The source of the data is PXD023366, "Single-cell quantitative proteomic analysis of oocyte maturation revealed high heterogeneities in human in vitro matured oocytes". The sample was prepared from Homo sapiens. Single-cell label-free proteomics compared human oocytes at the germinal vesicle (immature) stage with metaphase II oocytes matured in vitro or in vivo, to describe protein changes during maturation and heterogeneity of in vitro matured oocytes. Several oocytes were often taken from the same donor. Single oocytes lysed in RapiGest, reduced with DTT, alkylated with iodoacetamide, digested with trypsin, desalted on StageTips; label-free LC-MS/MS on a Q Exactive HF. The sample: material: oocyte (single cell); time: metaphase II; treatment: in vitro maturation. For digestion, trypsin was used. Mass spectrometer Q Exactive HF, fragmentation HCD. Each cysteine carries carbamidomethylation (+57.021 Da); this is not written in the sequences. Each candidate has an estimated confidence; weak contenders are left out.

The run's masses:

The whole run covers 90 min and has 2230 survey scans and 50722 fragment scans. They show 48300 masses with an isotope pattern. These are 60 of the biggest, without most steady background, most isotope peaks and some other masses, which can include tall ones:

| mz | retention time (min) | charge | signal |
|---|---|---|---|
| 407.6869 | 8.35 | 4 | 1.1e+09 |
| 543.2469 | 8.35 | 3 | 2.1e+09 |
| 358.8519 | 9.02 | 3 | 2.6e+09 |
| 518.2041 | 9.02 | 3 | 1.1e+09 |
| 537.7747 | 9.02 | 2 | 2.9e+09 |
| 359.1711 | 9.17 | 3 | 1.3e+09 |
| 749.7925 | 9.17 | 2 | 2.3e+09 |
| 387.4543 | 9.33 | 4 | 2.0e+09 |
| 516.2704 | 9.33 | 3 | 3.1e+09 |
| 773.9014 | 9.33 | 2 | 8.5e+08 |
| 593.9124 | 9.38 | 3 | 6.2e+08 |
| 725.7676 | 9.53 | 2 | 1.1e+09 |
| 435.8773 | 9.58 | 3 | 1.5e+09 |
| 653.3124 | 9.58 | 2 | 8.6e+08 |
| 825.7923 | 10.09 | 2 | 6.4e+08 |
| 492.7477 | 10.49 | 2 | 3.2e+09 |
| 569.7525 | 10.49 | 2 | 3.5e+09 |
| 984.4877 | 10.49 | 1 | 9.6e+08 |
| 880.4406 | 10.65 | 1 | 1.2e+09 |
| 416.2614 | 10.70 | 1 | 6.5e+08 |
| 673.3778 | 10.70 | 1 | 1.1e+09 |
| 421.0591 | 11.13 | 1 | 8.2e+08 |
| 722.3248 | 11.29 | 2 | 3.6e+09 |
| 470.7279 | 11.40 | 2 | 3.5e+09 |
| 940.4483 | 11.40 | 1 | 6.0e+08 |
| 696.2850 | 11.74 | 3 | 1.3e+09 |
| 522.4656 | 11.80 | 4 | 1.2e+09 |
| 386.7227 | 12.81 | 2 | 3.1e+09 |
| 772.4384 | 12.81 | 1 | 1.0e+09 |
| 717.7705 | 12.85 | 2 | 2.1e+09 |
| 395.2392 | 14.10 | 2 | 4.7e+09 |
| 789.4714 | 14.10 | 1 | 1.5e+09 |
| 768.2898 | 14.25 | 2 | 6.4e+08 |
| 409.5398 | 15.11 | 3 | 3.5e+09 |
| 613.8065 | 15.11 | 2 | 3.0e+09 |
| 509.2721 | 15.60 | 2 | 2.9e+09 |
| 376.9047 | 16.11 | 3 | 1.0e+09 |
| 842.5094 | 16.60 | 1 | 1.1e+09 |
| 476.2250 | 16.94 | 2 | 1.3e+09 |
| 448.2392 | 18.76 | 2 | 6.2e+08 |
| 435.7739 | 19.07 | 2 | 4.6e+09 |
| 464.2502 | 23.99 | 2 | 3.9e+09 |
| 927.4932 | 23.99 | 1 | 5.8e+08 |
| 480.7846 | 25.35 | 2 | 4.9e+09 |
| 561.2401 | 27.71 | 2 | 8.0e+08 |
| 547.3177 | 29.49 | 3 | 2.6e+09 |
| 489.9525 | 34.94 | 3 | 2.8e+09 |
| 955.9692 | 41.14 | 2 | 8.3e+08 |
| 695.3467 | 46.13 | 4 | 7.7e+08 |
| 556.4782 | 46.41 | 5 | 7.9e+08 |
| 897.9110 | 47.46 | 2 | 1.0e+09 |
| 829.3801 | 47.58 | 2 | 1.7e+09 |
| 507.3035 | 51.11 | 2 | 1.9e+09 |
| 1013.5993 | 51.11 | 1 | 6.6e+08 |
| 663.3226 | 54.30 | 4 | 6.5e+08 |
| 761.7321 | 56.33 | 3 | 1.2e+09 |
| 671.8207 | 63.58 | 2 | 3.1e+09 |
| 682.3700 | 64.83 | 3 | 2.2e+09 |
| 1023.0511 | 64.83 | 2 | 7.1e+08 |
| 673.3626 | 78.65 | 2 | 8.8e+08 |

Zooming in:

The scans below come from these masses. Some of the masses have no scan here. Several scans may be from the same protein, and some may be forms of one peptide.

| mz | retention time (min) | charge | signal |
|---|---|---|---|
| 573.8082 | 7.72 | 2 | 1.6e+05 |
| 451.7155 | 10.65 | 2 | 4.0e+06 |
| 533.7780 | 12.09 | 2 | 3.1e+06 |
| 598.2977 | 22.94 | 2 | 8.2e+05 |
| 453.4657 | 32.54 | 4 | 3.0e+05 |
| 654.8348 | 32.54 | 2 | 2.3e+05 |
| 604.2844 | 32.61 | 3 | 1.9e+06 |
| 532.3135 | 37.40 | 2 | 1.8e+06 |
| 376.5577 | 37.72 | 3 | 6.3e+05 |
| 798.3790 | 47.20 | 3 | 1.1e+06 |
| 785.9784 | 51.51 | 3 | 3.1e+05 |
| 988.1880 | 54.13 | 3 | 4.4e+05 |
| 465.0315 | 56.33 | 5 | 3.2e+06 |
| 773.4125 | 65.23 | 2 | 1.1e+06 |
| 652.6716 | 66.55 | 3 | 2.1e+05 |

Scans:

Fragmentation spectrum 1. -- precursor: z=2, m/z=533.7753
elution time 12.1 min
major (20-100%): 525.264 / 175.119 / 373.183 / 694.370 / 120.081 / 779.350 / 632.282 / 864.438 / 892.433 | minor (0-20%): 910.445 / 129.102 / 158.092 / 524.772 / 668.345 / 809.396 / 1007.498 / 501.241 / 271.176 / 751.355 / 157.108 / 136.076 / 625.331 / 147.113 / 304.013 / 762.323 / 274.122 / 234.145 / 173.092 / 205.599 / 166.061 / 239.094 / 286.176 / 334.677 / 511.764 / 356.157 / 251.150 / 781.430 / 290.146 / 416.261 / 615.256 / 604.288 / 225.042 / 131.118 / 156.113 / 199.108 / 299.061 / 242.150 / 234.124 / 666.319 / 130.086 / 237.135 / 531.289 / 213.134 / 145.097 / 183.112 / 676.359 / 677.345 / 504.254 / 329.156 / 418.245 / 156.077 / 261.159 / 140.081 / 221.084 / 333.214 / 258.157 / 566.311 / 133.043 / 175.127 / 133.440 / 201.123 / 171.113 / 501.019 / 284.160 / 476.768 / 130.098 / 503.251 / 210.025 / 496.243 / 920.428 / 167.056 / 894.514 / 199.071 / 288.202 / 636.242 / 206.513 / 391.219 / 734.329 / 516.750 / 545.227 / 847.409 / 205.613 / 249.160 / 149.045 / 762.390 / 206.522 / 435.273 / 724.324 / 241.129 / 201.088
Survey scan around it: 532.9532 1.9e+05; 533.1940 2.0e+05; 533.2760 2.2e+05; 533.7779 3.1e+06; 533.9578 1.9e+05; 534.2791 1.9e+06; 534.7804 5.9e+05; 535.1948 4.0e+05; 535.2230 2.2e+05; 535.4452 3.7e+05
Interpreted peaks: parent-NH3++ 525.264, y1+ 175.119, b3+ 373.183, y5+ 694.370, F immonium 120.081, b6+ 779.350, b5+ 632.282, a7+ 864.438, b7+ 892.433, y7+ 910.445, y1-NH3+ 158.092, parent-H2O++ 524.772, y6+ 809.396, b4+ 501.241, y2-NH3+ 271.176, a6+ 751.355, y1-H2O+ 157.108, b6-NH3+ 762.323, b3-NH3+ 356.157, b5-NH3+ 615.256, a5+ 604.288, y5-NH3+ 677.345, y3-NH3+ 418.245, int. FL 261.159, b2+ 258.157, y4+ 566.311, y2+ 288.202, y3+ 435.273, b2-NH3+ 241.129
Rank 1: RTDQMFLR - 99%
From: Protein phosphatase 1F (PPM1F, P49593)

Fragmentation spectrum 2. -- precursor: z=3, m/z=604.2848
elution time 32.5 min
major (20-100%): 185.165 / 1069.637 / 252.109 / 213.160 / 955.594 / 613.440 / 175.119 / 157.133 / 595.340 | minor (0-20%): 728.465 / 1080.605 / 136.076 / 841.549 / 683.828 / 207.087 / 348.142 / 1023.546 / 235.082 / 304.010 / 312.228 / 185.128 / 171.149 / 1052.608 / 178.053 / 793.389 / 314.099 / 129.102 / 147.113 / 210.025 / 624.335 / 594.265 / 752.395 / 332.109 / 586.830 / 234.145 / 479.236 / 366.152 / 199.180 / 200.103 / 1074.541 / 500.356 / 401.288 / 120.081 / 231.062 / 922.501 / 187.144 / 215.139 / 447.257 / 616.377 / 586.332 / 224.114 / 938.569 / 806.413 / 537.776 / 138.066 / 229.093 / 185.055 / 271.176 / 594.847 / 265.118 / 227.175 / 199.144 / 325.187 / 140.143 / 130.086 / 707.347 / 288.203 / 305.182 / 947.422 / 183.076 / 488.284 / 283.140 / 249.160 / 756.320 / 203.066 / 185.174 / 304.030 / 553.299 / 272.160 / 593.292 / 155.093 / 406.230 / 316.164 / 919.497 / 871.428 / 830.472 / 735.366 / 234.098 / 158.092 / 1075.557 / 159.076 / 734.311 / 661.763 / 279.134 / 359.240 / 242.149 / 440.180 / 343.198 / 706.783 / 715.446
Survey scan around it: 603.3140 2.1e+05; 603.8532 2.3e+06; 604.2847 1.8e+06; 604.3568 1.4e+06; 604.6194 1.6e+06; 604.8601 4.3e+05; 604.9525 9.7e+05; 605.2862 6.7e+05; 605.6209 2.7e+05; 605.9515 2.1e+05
Interpreted peaks: y1+ 175.119, Y immonium 136.076, y11++ 683.828, b3-H2O+ 314.099, b3+ 332.109, y9+ 1074.541, b2+ 231.062, y5+ 616.377, y9++ 537.776, y2-NH3+ 271.176, y2+ 288.203, y4+ 488.284, a2+ 203.066, y10-H2O++ 593.292, y7+ 830.472, y1-NH3+ 158.092, y3+ 359.240, y6+ 715.446
Rank 1: DDTIYEDEDVKEAIR - 90%
From: Cytochrome b-c1 complex subunit 7 (UQCRB, P14927)
Probable co-eluting peptide: AITGIQAFTASK (2+), giving y1+ 147.113, b2+ 185.128, y2+ 234.145, y3+ 305.182, b4+ 343.198, y4+ 406.230, y5+ 553.299, y6+ 624.335, y7+ 752.395, y9+ 922.501, y10+ 1023.546

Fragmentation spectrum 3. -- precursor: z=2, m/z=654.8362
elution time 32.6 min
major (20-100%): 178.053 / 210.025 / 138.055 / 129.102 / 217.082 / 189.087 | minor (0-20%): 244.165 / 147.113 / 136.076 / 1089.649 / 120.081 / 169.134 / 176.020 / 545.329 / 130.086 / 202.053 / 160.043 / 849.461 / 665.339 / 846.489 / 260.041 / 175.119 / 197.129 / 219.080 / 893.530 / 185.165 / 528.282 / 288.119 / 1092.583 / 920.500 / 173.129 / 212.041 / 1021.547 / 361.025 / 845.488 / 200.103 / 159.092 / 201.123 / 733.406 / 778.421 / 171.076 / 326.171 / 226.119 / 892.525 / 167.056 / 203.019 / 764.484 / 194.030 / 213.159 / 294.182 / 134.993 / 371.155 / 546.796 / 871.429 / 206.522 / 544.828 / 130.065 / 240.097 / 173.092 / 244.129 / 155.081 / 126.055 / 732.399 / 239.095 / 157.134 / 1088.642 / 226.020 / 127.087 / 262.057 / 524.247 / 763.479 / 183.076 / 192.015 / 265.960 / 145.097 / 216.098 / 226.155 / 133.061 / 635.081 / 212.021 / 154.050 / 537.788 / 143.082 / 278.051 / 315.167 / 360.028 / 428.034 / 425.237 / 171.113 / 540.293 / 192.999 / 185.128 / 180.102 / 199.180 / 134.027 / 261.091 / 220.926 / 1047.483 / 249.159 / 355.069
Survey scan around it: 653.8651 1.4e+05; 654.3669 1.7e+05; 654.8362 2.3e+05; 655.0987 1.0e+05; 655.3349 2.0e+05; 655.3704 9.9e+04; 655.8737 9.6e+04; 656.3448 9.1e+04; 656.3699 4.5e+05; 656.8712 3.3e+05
Interpreted peaks: y1-H2O+ 129.102, b2+ 217.082, a2+ 189.087, y1+ 147.113, F immonium 120.081, y1-NH3+ 130.086, y7+ 849.461, y5+ 665.339, y4+ 528.282, b3+ 288.119, y10+ 1092.583, y8+ 920.500, y9+ 1021.547, y6+ 778.421, int. ATA-H2O 226.119, y2+ 294.182, b4-H2O+ 371.155, y10++ 546.796, int. ATA 244.129, y10-H2O++ 537.788, int. ATAA 315.167, y7++ 425.237
Rank 1: SEATAAIHSFFK - 99%
From: Asparaginyl-tRNA synthetase (NARS2, Q96I59)

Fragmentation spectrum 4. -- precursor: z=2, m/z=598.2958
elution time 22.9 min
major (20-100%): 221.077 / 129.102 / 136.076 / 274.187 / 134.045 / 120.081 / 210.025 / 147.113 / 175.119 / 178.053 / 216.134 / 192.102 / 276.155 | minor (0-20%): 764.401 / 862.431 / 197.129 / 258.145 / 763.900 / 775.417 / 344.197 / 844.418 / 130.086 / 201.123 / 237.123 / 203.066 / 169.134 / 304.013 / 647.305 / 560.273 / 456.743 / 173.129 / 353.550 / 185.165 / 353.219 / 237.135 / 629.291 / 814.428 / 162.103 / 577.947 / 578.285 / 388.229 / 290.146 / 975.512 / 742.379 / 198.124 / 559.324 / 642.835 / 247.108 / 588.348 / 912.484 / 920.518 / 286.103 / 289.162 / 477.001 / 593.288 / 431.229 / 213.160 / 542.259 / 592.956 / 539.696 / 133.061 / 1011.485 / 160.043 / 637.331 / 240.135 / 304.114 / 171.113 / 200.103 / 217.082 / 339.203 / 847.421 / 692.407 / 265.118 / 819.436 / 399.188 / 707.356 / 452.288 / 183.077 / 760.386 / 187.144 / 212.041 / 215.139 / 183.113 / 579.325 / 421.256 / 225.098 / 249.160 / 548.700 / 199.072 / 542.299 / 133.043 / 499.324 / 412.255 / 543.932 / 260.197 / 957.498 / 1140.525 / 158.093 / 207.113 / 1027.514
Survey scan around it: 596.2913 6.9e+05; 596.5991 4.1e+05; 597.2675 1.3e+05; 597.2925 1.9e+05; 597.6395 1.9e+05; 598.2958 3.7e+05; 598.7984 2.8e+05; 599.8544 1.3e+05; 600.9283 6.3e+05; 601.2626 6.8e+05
Interpreted peaks: y2+ 221.077, y1+ 134.045, F immonium 120.081, b2+ 216.134, b8+ 862.431, int. PVF 344.197, b8-H2O+ 844.418, y2-H2O+ 203.066, int. PVFSES 647.305, int. PVFSE 560.273, b9+ 975.512, b2-H2O+ 198.124, b5+ 559.324, int. SES-H2O 286.103, int. PVFS 431.229, int. SES 304.114, b5-NH3+ 542.299, b4+ 412.255, b9-H2O+ 957.498
Rank 1: SKPVFSESLSD - 90%
From: Mitochondrial import inner membrane translocase subunit Tim8 A (TIMM8A, O60220)

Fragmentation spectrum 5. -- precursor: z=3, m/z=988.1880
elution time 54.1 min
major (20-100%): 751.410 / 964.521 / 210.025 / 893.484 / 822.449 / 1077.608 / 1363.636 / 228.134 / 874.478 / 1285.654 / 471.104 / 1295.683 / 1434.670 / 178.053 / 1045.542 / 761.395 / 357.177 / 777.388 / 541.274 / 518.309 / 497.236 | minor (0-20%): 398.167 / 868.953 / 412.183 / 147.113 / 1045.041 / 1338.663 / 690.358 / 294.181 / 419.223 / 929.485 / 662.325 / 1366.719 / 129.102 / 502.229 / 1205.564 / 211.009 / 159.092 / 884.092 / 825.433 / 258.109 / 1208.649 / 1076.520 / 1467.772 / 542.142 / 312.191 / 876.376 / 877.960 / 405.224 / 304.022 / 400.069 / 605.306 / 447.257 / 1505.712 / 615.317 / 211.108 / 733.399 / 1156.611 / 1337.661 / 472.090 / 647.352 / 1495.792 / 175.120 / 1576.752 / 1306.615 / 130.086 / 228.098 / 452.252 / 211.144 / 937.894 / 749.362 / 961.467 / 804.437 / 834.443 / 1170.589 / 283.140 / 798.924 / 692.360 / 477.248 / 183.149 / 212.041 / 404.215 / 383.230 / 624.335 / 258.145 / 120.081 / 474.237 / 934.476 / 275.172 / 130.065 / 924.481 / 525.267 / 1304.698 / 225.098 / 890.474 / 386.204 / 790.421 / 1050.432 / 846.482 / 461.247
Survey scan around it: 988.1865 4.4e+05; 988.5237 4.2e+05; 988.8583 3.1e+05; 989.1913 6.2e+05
Interpreted peaks: y6+ 751.410, y9+ 964.521, y8+ 893.484, y7+ 822.449, y10+ 1077.608, b2+ 228.134, b8+ 874.478, b12+ 1285.654, y12+ 1295.683, y20++ 13C 1045.542, b7+ 761.395, b3+ 357.177, y4+ 541.274, int. PAVHI 518.309, b17-H2O++ 868.953, int. PGQE 412.183, y1+ 147.113, y20++ 1045.041, int. PLT-H2O 294.181, y13+ 1366.719, y1-H2O+ 129.102, b16-H2O++ 825.433, int. QE 258.109, y11+ 1208.649, y14+ 1467.772, int. PLT 312.191, b17++ 877.960, int. PAVH 405.224, int. PLHEQ 605.306, b2-NH3+ 211.108, y6-H2O+ 733.399, b11+ 1156.611, b14+ 1495.792, y1-NH3+ 130.086, int. IP 211.144, y7-H2O+ 804.437, b16++ 834.443, int. PGQ 283.140, b15++ 798.924, int. PLHE 477.248, int. IP-CO 183.149, y3+ 404.215, int. PLTA 383.230, b6+ 624.335, y2-NH3+ 258.145, b18-H2O++ 934.476, y2+ 275.172, b5+ 525.267, y3-H2O+ 386.204, a8+ 846.482
Rank 1: VQEPAVHIPGQEPLTASMLAAAPLHEQK - 99%
From: Polyadenylate-binding protein 1-like (PABPC1L, Q4VXU2)

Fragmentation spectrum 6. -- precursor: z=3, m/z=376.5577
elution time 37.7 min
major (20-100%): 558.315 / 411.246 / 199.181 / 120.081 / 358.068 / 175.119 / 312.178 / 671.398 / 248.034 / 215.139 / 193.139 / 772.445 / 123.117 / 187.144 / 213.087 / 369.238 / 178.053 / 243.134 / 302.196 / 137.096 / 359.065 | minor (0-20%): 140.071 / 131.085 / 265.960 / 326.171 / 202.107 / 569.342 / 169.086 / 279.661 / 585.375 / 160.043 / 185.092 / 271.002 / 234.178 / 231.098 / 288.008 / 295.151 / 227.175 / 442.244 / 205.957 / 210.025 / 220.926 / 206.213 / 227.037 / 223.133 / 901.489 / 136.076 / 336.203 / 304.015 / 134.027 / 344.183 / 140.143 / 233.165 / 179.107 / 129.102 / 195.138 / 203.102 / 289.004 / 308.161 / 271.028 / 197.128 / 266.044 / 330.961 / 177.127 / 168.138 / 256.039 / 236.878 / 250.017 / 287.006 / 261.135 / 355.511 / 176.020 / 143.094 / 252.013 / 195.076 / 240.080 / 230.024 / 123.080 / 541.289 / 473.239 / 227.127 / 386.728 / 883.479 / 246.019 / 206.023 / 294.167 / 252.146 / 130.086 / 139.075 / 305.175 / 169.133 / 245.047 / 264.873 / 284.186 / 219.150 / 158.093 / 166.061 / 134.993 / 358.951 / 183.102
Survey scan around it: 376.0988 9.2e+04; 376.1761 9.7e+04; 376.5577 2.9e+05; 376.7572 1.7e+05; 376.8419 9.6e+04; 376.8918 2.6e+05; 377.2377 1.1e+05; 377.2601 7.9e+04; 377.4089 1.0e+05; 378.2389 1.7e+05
Interpreted peaks: y4+ 558.315, y3+ 411.246, a2+ 199.181, F immonium 120.081, y1+ 175.119, y2+ 312.178, y5+ 671.398, y6+ 772.445, int. LET-H2O 326.171, y4++ 279.661, y2-NH3+ 295.151, b2+ 227.175, y7-H2O++ 442.244, y7+ 901.489, y5++ 336.203, int. LET 344.183, y4-NH3+ 541.289, y6++ 386.728, y7-H2O+ 883.479, y2-H2O+ 294.167, y1-NH3+ 158.093
Rank 1: LLETLFVHR - 99%
From: Very-long-chain enoyl-CoA reductase (TECR, Q9NZ01)

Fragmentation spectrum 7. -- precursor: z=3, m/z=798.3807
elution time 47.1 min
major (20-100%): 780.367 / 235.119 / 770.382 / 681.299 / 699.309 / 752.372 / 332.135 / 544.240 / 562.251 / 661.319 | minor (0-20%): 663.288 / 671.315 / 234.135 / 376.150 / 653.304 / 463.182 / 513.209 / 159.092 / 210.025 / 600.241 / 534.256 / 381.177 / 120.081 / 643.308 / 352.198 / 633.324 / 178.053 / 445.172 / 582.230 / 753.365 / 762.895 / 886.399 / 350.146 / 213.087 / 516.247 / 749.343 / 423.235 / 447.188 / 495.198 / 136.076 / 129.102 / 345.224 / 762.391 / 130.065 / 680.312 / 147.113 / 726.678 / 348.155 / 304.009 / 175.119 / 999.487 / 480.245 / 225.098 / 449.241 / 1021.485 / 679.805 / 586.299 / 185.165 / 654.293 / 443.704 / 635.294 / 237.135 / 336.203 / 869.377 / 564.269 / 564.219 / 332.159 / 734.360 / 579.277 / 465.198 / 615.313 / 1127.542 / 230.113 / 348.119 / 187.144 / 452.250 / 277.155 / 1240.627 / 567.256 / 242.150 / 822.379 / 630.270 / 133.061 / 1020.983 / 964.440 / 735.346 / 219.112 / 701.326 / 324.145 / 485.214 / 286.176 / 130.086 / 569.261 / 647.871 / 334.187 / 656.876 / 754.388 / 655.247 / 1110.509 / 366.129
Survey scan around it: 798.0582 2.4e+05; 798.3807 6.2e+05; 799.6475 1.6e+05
Interpreted peaks: b5+ 653.304, W immonium 159.092, b3+ 352.198, y14++ 13C 762.895, y8+ 886.399, y7+ 749.343, y3+ 345.224, y14++ 762.391, y19+++ 726.678, y1+ 175.119, y9+ 999.487, y18++ 13C 1021.485, y8++ 443.704, b5-H2O+ 635.294, b7+ 869.377, y10++ 564.269, y10+ 1127.542, a2+ 187.144, y11+ 1240.627, y18++ 1020.983, b3-H2O+ 334.187, y10-NH3+ 1110.509
Rank 1: TLHWDTDPSVLQLHSDSDLGR via the M+1 peak - 80%
From: Cytoplasmic dynein 1 intermediate chain 2 (DYNC1I2, Q13409), if the peptide is right

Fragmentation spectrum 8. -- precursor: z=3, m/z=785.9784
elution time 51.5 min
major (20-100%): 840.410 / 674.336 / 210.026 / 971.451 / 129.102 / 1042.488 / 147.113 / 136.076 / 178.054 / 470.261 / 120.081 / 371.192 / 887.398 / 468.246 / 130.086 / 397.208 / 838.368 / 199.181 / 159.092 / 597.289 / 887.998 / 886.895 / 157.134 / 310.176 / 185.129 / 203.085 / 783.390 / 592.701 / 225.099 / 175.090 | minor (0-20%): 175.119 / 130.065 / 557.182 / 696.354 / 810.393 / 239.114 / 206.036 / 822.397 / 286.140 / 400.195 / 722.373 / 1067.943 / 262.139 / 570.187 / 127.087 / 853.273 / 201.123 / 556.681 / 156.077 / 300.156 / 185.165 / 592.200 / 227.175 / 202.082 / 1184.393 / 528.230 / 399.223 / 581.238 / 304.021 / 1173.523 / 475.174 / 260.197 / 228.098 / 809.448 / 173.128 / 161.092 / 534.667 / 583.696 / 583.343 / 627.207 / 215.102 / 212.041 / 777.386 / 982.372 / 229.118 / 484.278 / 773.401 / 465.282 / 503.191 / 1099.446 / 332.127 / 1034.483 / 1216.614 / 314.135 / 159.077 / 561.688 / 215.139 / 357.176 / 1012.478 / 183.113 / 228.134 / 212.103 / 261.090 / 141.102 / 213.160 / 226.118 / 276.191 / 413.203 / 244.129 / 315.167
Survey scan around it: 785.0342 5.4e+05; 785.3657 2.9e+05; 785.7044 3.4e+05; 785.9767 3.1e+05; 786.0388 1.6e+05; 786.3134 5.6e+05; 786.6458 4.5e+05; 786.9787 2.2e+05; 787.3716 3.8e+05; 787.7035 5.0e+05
Interpreted peaks: y8+ 840.410, y9+ 971.451, y1-H2O+ 129.102, y10+ 1042.488, y1+ 147.113, Y immonium 136.076, y4+ 468.246, y1-NH3+ 130.086, y3+ 397.208, y5+ 597.289, y2+ 310.176, y7+ 783.390, b10++ 13C 557.182, y6+ 696.354, y8-H2O+ 822.397, b10++ 556.681, int. VEA 300.156, b11++ 592.200, y11+ 1173.523, b3-H2O+ 228.098, b2+ 159.077, int. GSV-H2O 226.118, int. GSV 244.129
Rank 1: ASSHSTDLMEAMAMGSVEASYK + an iron(III) ion in place of three protons (+52.911 Da) (site open) - 90%
From: Isoform M1 of Pyruvate kinase PKM (PKM, P14618-2)

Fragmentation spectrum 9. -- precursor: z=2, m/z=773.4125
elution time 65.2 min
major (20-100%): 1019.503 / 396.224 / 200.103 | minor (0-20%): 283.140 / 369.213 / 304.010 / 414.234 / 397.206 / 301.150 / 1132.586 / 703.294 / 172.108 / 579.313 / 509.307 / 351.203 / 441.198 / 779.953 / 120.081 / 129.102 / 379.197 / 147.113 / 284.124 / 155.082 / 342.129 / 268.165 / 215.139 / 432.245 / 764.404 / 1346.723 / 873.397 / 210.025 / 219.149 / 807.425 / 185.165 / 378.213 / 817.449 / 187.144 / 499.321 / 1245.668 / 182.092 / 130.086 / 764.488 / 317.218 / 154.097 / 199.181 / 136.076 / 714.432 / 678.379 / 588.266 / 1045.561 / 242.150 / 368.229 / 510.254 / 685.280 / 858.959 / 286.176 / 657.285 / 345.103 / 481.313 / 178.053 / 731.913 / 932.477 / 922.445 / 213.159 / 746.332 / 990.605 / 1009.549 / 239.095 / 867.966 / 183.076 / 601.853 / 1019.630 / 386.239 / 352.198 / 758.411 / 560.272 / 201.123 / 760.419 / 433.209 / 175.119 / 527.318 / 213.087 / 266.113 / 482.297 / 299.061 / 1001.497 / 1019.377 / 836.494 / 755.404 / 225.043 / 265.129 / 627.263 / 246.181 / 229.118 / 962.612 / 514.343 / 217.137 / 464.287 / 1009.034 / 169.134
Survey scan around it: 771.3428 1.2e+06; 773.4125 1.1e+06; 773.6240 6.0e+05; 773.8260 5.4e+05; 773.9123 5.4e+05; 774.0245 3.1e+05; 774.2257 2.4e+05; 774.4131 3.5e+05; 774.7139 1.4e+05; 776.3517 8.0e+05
Interpreted peaks: y9+ 1019.503, b4-H2O+ 396.224, b2+ 200.103, b3-H2O+ 283.140, b4+ 414.234, b4-NH3+ 397.206, b3+ 301.150, y10+ 1132.586, int. PDEVFD 703.294, a2+ 172.108, y5+ 579.313, b5-H2O+ 509.307, int. PDEV 441.198, F immonium 120.081, y1-H2O+ 129.102, y1+ 147.113, b3-NH3+ 284.124, int. PDE 342.129, int. ATL-H2O 268.165, int. TL 215.139, y4+ 432.245, parent-H2O++ 764.404, y12+ 1346.723, y7+ 807.425, int. TL-CO 187.144, a5+ 499.321, y11+ 1245.668, b2-H2O+ 182.092, y1-NH3+ 130.086, y3+ 317.218, y6+ 678.379, int. PDEVF 588.266, y9++ 510.254, int. ATL 286.176, y8+ 922.445, b2-NH3+ 183.076, a4+ 386.239, int. EV-CO 201.123, int. VFDA 433.209, b5+ 527.318, int. PD 213.087, y9-H2O+ 1001.497, y2+ 246.181, int. EV 229.118
Rank 1: QATLIPDEVFDAVK - 99%
From: Leucine-rich repeat-containing protein 40 (LRRC40, Q9H9A6)

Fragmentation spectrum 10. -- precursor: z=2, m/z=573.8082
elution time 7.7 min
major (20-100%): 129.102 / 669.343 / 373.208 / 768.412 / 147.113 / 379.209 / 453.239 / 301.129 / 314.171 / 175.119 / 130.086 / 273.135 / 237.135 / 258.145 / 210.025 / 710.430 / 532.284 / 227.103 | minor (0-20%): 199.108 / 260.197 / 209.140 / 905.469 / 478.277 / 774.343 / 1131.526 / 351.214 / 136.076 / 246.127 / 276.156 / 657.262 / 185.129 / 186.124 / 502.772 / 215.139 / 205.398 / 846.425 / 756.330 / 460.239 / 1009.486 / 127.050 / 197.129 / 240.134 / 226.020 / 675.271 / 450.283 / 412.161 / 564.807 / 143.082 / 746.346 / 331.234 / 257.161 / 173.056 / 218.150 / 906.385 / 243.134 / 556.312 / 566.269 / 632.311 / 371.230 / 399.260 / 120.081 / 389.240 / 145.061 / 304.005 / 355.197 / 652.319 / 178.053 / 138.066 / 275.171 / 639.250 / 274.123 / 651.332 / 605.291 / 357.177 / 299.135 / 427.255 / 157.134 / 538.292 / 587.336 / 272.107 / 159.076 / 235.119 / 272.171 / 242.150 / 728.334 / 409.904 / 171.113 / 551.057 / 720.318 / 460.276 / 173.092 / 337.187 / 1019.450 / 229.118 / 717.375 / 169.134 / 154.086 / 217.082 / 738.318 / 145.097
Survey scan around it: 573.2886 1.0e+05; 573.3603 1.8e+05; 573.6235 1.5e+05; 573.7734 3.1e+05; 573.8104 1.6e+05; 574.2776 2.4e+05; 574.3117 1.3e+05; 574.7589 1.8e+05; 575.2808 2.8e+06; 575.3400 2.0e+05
Interpreted peaks: y6+ 669.343, y7+ 768.412, b4+ 379.209, y8++ 453.239, y1+ 175.119, y5+ 532.284, y8+ 905.469, b5+ 478.277, a4+ 351.214, y9++ 502.772, a5+ 450.283, parent-H2O++ 564.807, b2+ 143.082, y6-NH3+ 652.319, y6-H2O+ 651.332, y10++ 538.292, b3+ 242.150
Rank 1: AAVHVHTNAAR - 99%
From: Protein phosphatase 1F (PPM1F, P49593)

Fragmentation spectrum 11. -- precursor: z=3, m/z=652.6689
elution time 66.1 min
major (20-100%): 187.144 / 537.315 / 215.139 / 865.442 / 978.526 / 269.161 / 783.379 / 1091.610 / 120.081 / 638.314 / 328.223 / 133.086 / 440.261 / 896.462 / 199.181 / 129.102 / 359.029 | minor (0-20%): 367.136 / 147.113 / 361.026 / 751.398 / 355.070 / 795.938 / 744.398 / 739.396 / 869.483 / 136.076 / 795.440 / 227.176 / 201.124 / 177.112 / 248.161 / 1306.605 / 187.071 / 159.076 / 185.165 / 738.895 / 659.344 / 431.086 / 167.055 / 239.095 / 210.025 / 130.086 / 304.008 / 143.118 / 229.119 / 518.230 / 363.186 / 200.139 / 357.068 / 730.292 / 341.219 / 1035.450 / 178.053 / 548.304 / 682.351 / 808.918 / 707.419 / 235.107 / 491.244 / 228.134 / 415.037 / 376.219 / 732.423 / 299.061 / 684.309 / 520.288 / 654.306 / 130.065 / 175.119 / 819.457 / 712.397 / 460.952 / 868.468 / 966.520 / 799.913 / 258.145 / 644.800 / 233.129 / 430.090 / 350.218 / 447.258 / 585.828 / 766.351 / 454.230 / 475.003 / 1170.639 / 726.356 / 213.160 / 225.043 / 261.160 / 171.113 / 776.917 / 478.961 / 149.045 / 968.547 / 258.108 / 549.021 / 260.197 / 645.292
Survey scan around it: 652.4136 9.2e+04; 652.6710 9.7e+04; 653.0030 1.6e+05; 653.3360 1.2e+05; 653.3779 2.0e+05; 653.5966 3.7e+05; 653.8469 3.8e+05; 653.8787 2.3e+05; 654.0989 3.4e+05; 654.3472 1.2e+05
Interpreted peaks: y5+ 537.315, y5++ 269.161, F immonium 120.081, y4+ 440.261, b3+ 367.136, y15++ 13C 795.938, y14++ 13C 739.396, y15++ 795.440, b12+ 1306.605, y14++ 738.895, b9++ 518.230, b9+ 1035.450, y13++ 682.351, y7+ 707.419, y5-NH3+ 520.288, y1+ 175.119, b12-H2O++ 644.800, b12-NH3++ 645.292
Rank 1: DNHLLGTFDLTGIPPAPR and a sodium ion in place of a proton (+21.982 Da), position not fixed by the fragments - 90%
From: Endoplasmic reticulum chaperone BiP (HSPA5, P11021)

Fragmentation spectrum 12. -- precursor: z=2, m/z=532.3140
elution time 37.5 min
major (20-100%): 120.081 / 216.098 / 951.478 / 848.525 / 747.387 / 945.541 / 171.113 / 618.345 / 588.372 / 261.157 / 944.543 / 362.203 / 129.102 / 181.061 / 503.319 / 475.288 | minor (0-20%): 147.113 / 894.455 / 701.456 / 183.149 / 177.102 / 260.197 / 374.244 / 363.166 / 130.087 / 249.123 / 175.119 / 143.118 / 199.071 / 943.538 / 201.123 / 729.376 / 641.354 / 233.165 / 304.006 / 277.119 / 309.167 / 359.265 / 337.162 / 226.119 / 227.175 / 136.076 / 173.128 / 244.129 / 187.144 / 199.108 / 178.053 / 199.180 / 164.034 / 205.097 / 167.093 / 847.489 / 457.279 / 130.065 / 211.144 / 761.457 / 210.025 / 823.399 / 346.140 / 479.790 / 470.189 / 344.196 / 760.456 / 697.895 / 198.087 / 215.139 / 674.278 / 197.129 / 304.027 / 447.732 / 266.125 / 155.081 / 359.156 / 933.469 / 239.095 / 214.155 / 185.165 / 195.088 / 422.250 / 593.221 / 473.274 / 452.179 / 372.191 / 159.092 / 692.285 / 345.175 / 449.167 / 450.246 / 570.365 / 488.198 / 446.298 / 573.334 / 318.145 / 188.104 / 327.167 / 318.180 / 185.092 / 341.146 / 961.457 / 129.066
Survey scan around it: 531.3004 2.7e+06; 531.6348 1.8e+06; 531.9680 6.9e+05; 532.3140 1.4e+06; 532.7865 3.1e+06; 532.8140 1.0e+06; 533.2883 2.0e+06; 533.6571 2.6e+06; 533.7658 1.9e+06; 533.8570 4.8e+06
Interpreted peaks: F immonium 120.081, b2+ 216.098, y7+ 848.525, y5+ 588.372, y2+ 261.157, y3+ 362.203, y1-H2O+ 129.102, y4+ 475.288, y1+ 147.113, y6+ 701.456, int. FLL 374.244, b3+ 363.166, y1-NH3+ 130.087, b2-NH3+ 199.071, y2-NH3+ 244.129, y4-H2O+ 457.279, b3-NH3+ 346.140, y8-H2O++ 479.790, y3-H2O+ 344.196, b2-H2O+ 198.087, y3-NH3+ 345.175, y5-H2O+ 570.365, a2+ 188.104
Rank 1: SQFLLLTNK - 99%
From: Poly(A)-specific ribonuclease PNLDC1 (PNLDC1, Q8NA58)
Probable co-eluting peptide: LGFEDGSVLK (2+), giving b2+ 171.113, y2+ 260.197, b3+ 318.180, y3+ 359.265, y4+ 446.298, y5+ 503.319, y6+ 618.345, y7+ 747.387, y8+ 894.455, y9+ 951.478

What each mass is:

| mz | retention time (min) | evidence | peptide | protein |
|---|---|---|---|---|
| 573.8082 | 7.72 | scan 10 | AAVHVHTNAAR | PPM1F |
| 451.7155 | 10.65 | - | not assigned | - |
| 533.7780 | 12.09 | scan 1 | RTDQMFLR | PPM1F |
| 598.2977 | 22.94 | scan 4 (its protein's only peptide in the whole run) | SKPVFSESLSD | TIMM8A (rests on one peptide) |
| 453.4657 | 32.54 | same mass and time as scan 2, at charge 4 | DDTIYEDEDVKEAIR | UQCRB |
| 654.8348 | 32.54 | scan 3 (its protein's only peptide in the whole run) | SEATAAIHSFFK | NARS2 (rests on one peptide) |
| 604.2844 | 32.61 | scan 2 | DDTIYEDEDVKEAIR | UQCRB |
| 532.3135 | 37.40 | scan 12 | SQFLLLTNK | PNLDC1 |
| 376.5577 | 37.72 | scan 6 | LLETLFVHR | TECR |
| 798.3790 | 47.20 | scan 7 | TLHWDTDPSVLQLHSDSDLGR via the M+1 peak (uncertain) | DYNC1I2, if the peptide is right |
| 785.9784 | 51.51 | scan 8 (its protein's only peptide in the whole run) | ASSHSTDLMEAMAMGSVEASYK and an iron(III) ion in place of three protons (+52.911 Da), position not fixed by the fragments | PKM (rests on one peptide) |
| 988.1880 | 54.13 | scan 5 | VQEPAVHIPGQEPLTASMLAAAPLHEQK | PABPC1L |
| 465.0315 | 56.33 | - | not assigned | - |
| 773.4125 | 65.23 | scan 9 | QATLIPDEVFDAVK | LRRC40 |
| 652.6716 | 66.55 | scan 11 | DNHLLGTFDLTGIPPAPR with a sodium ion in place of a proton (+21.982 Da) (unlocalised) | HSPA5 |

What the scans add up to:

- Scans 1 and 10: 2 peptides of Protein phosphatase 1F (PPM1F, P49593). These scans cover residues 209-219 and 237-244 of its 454 residues.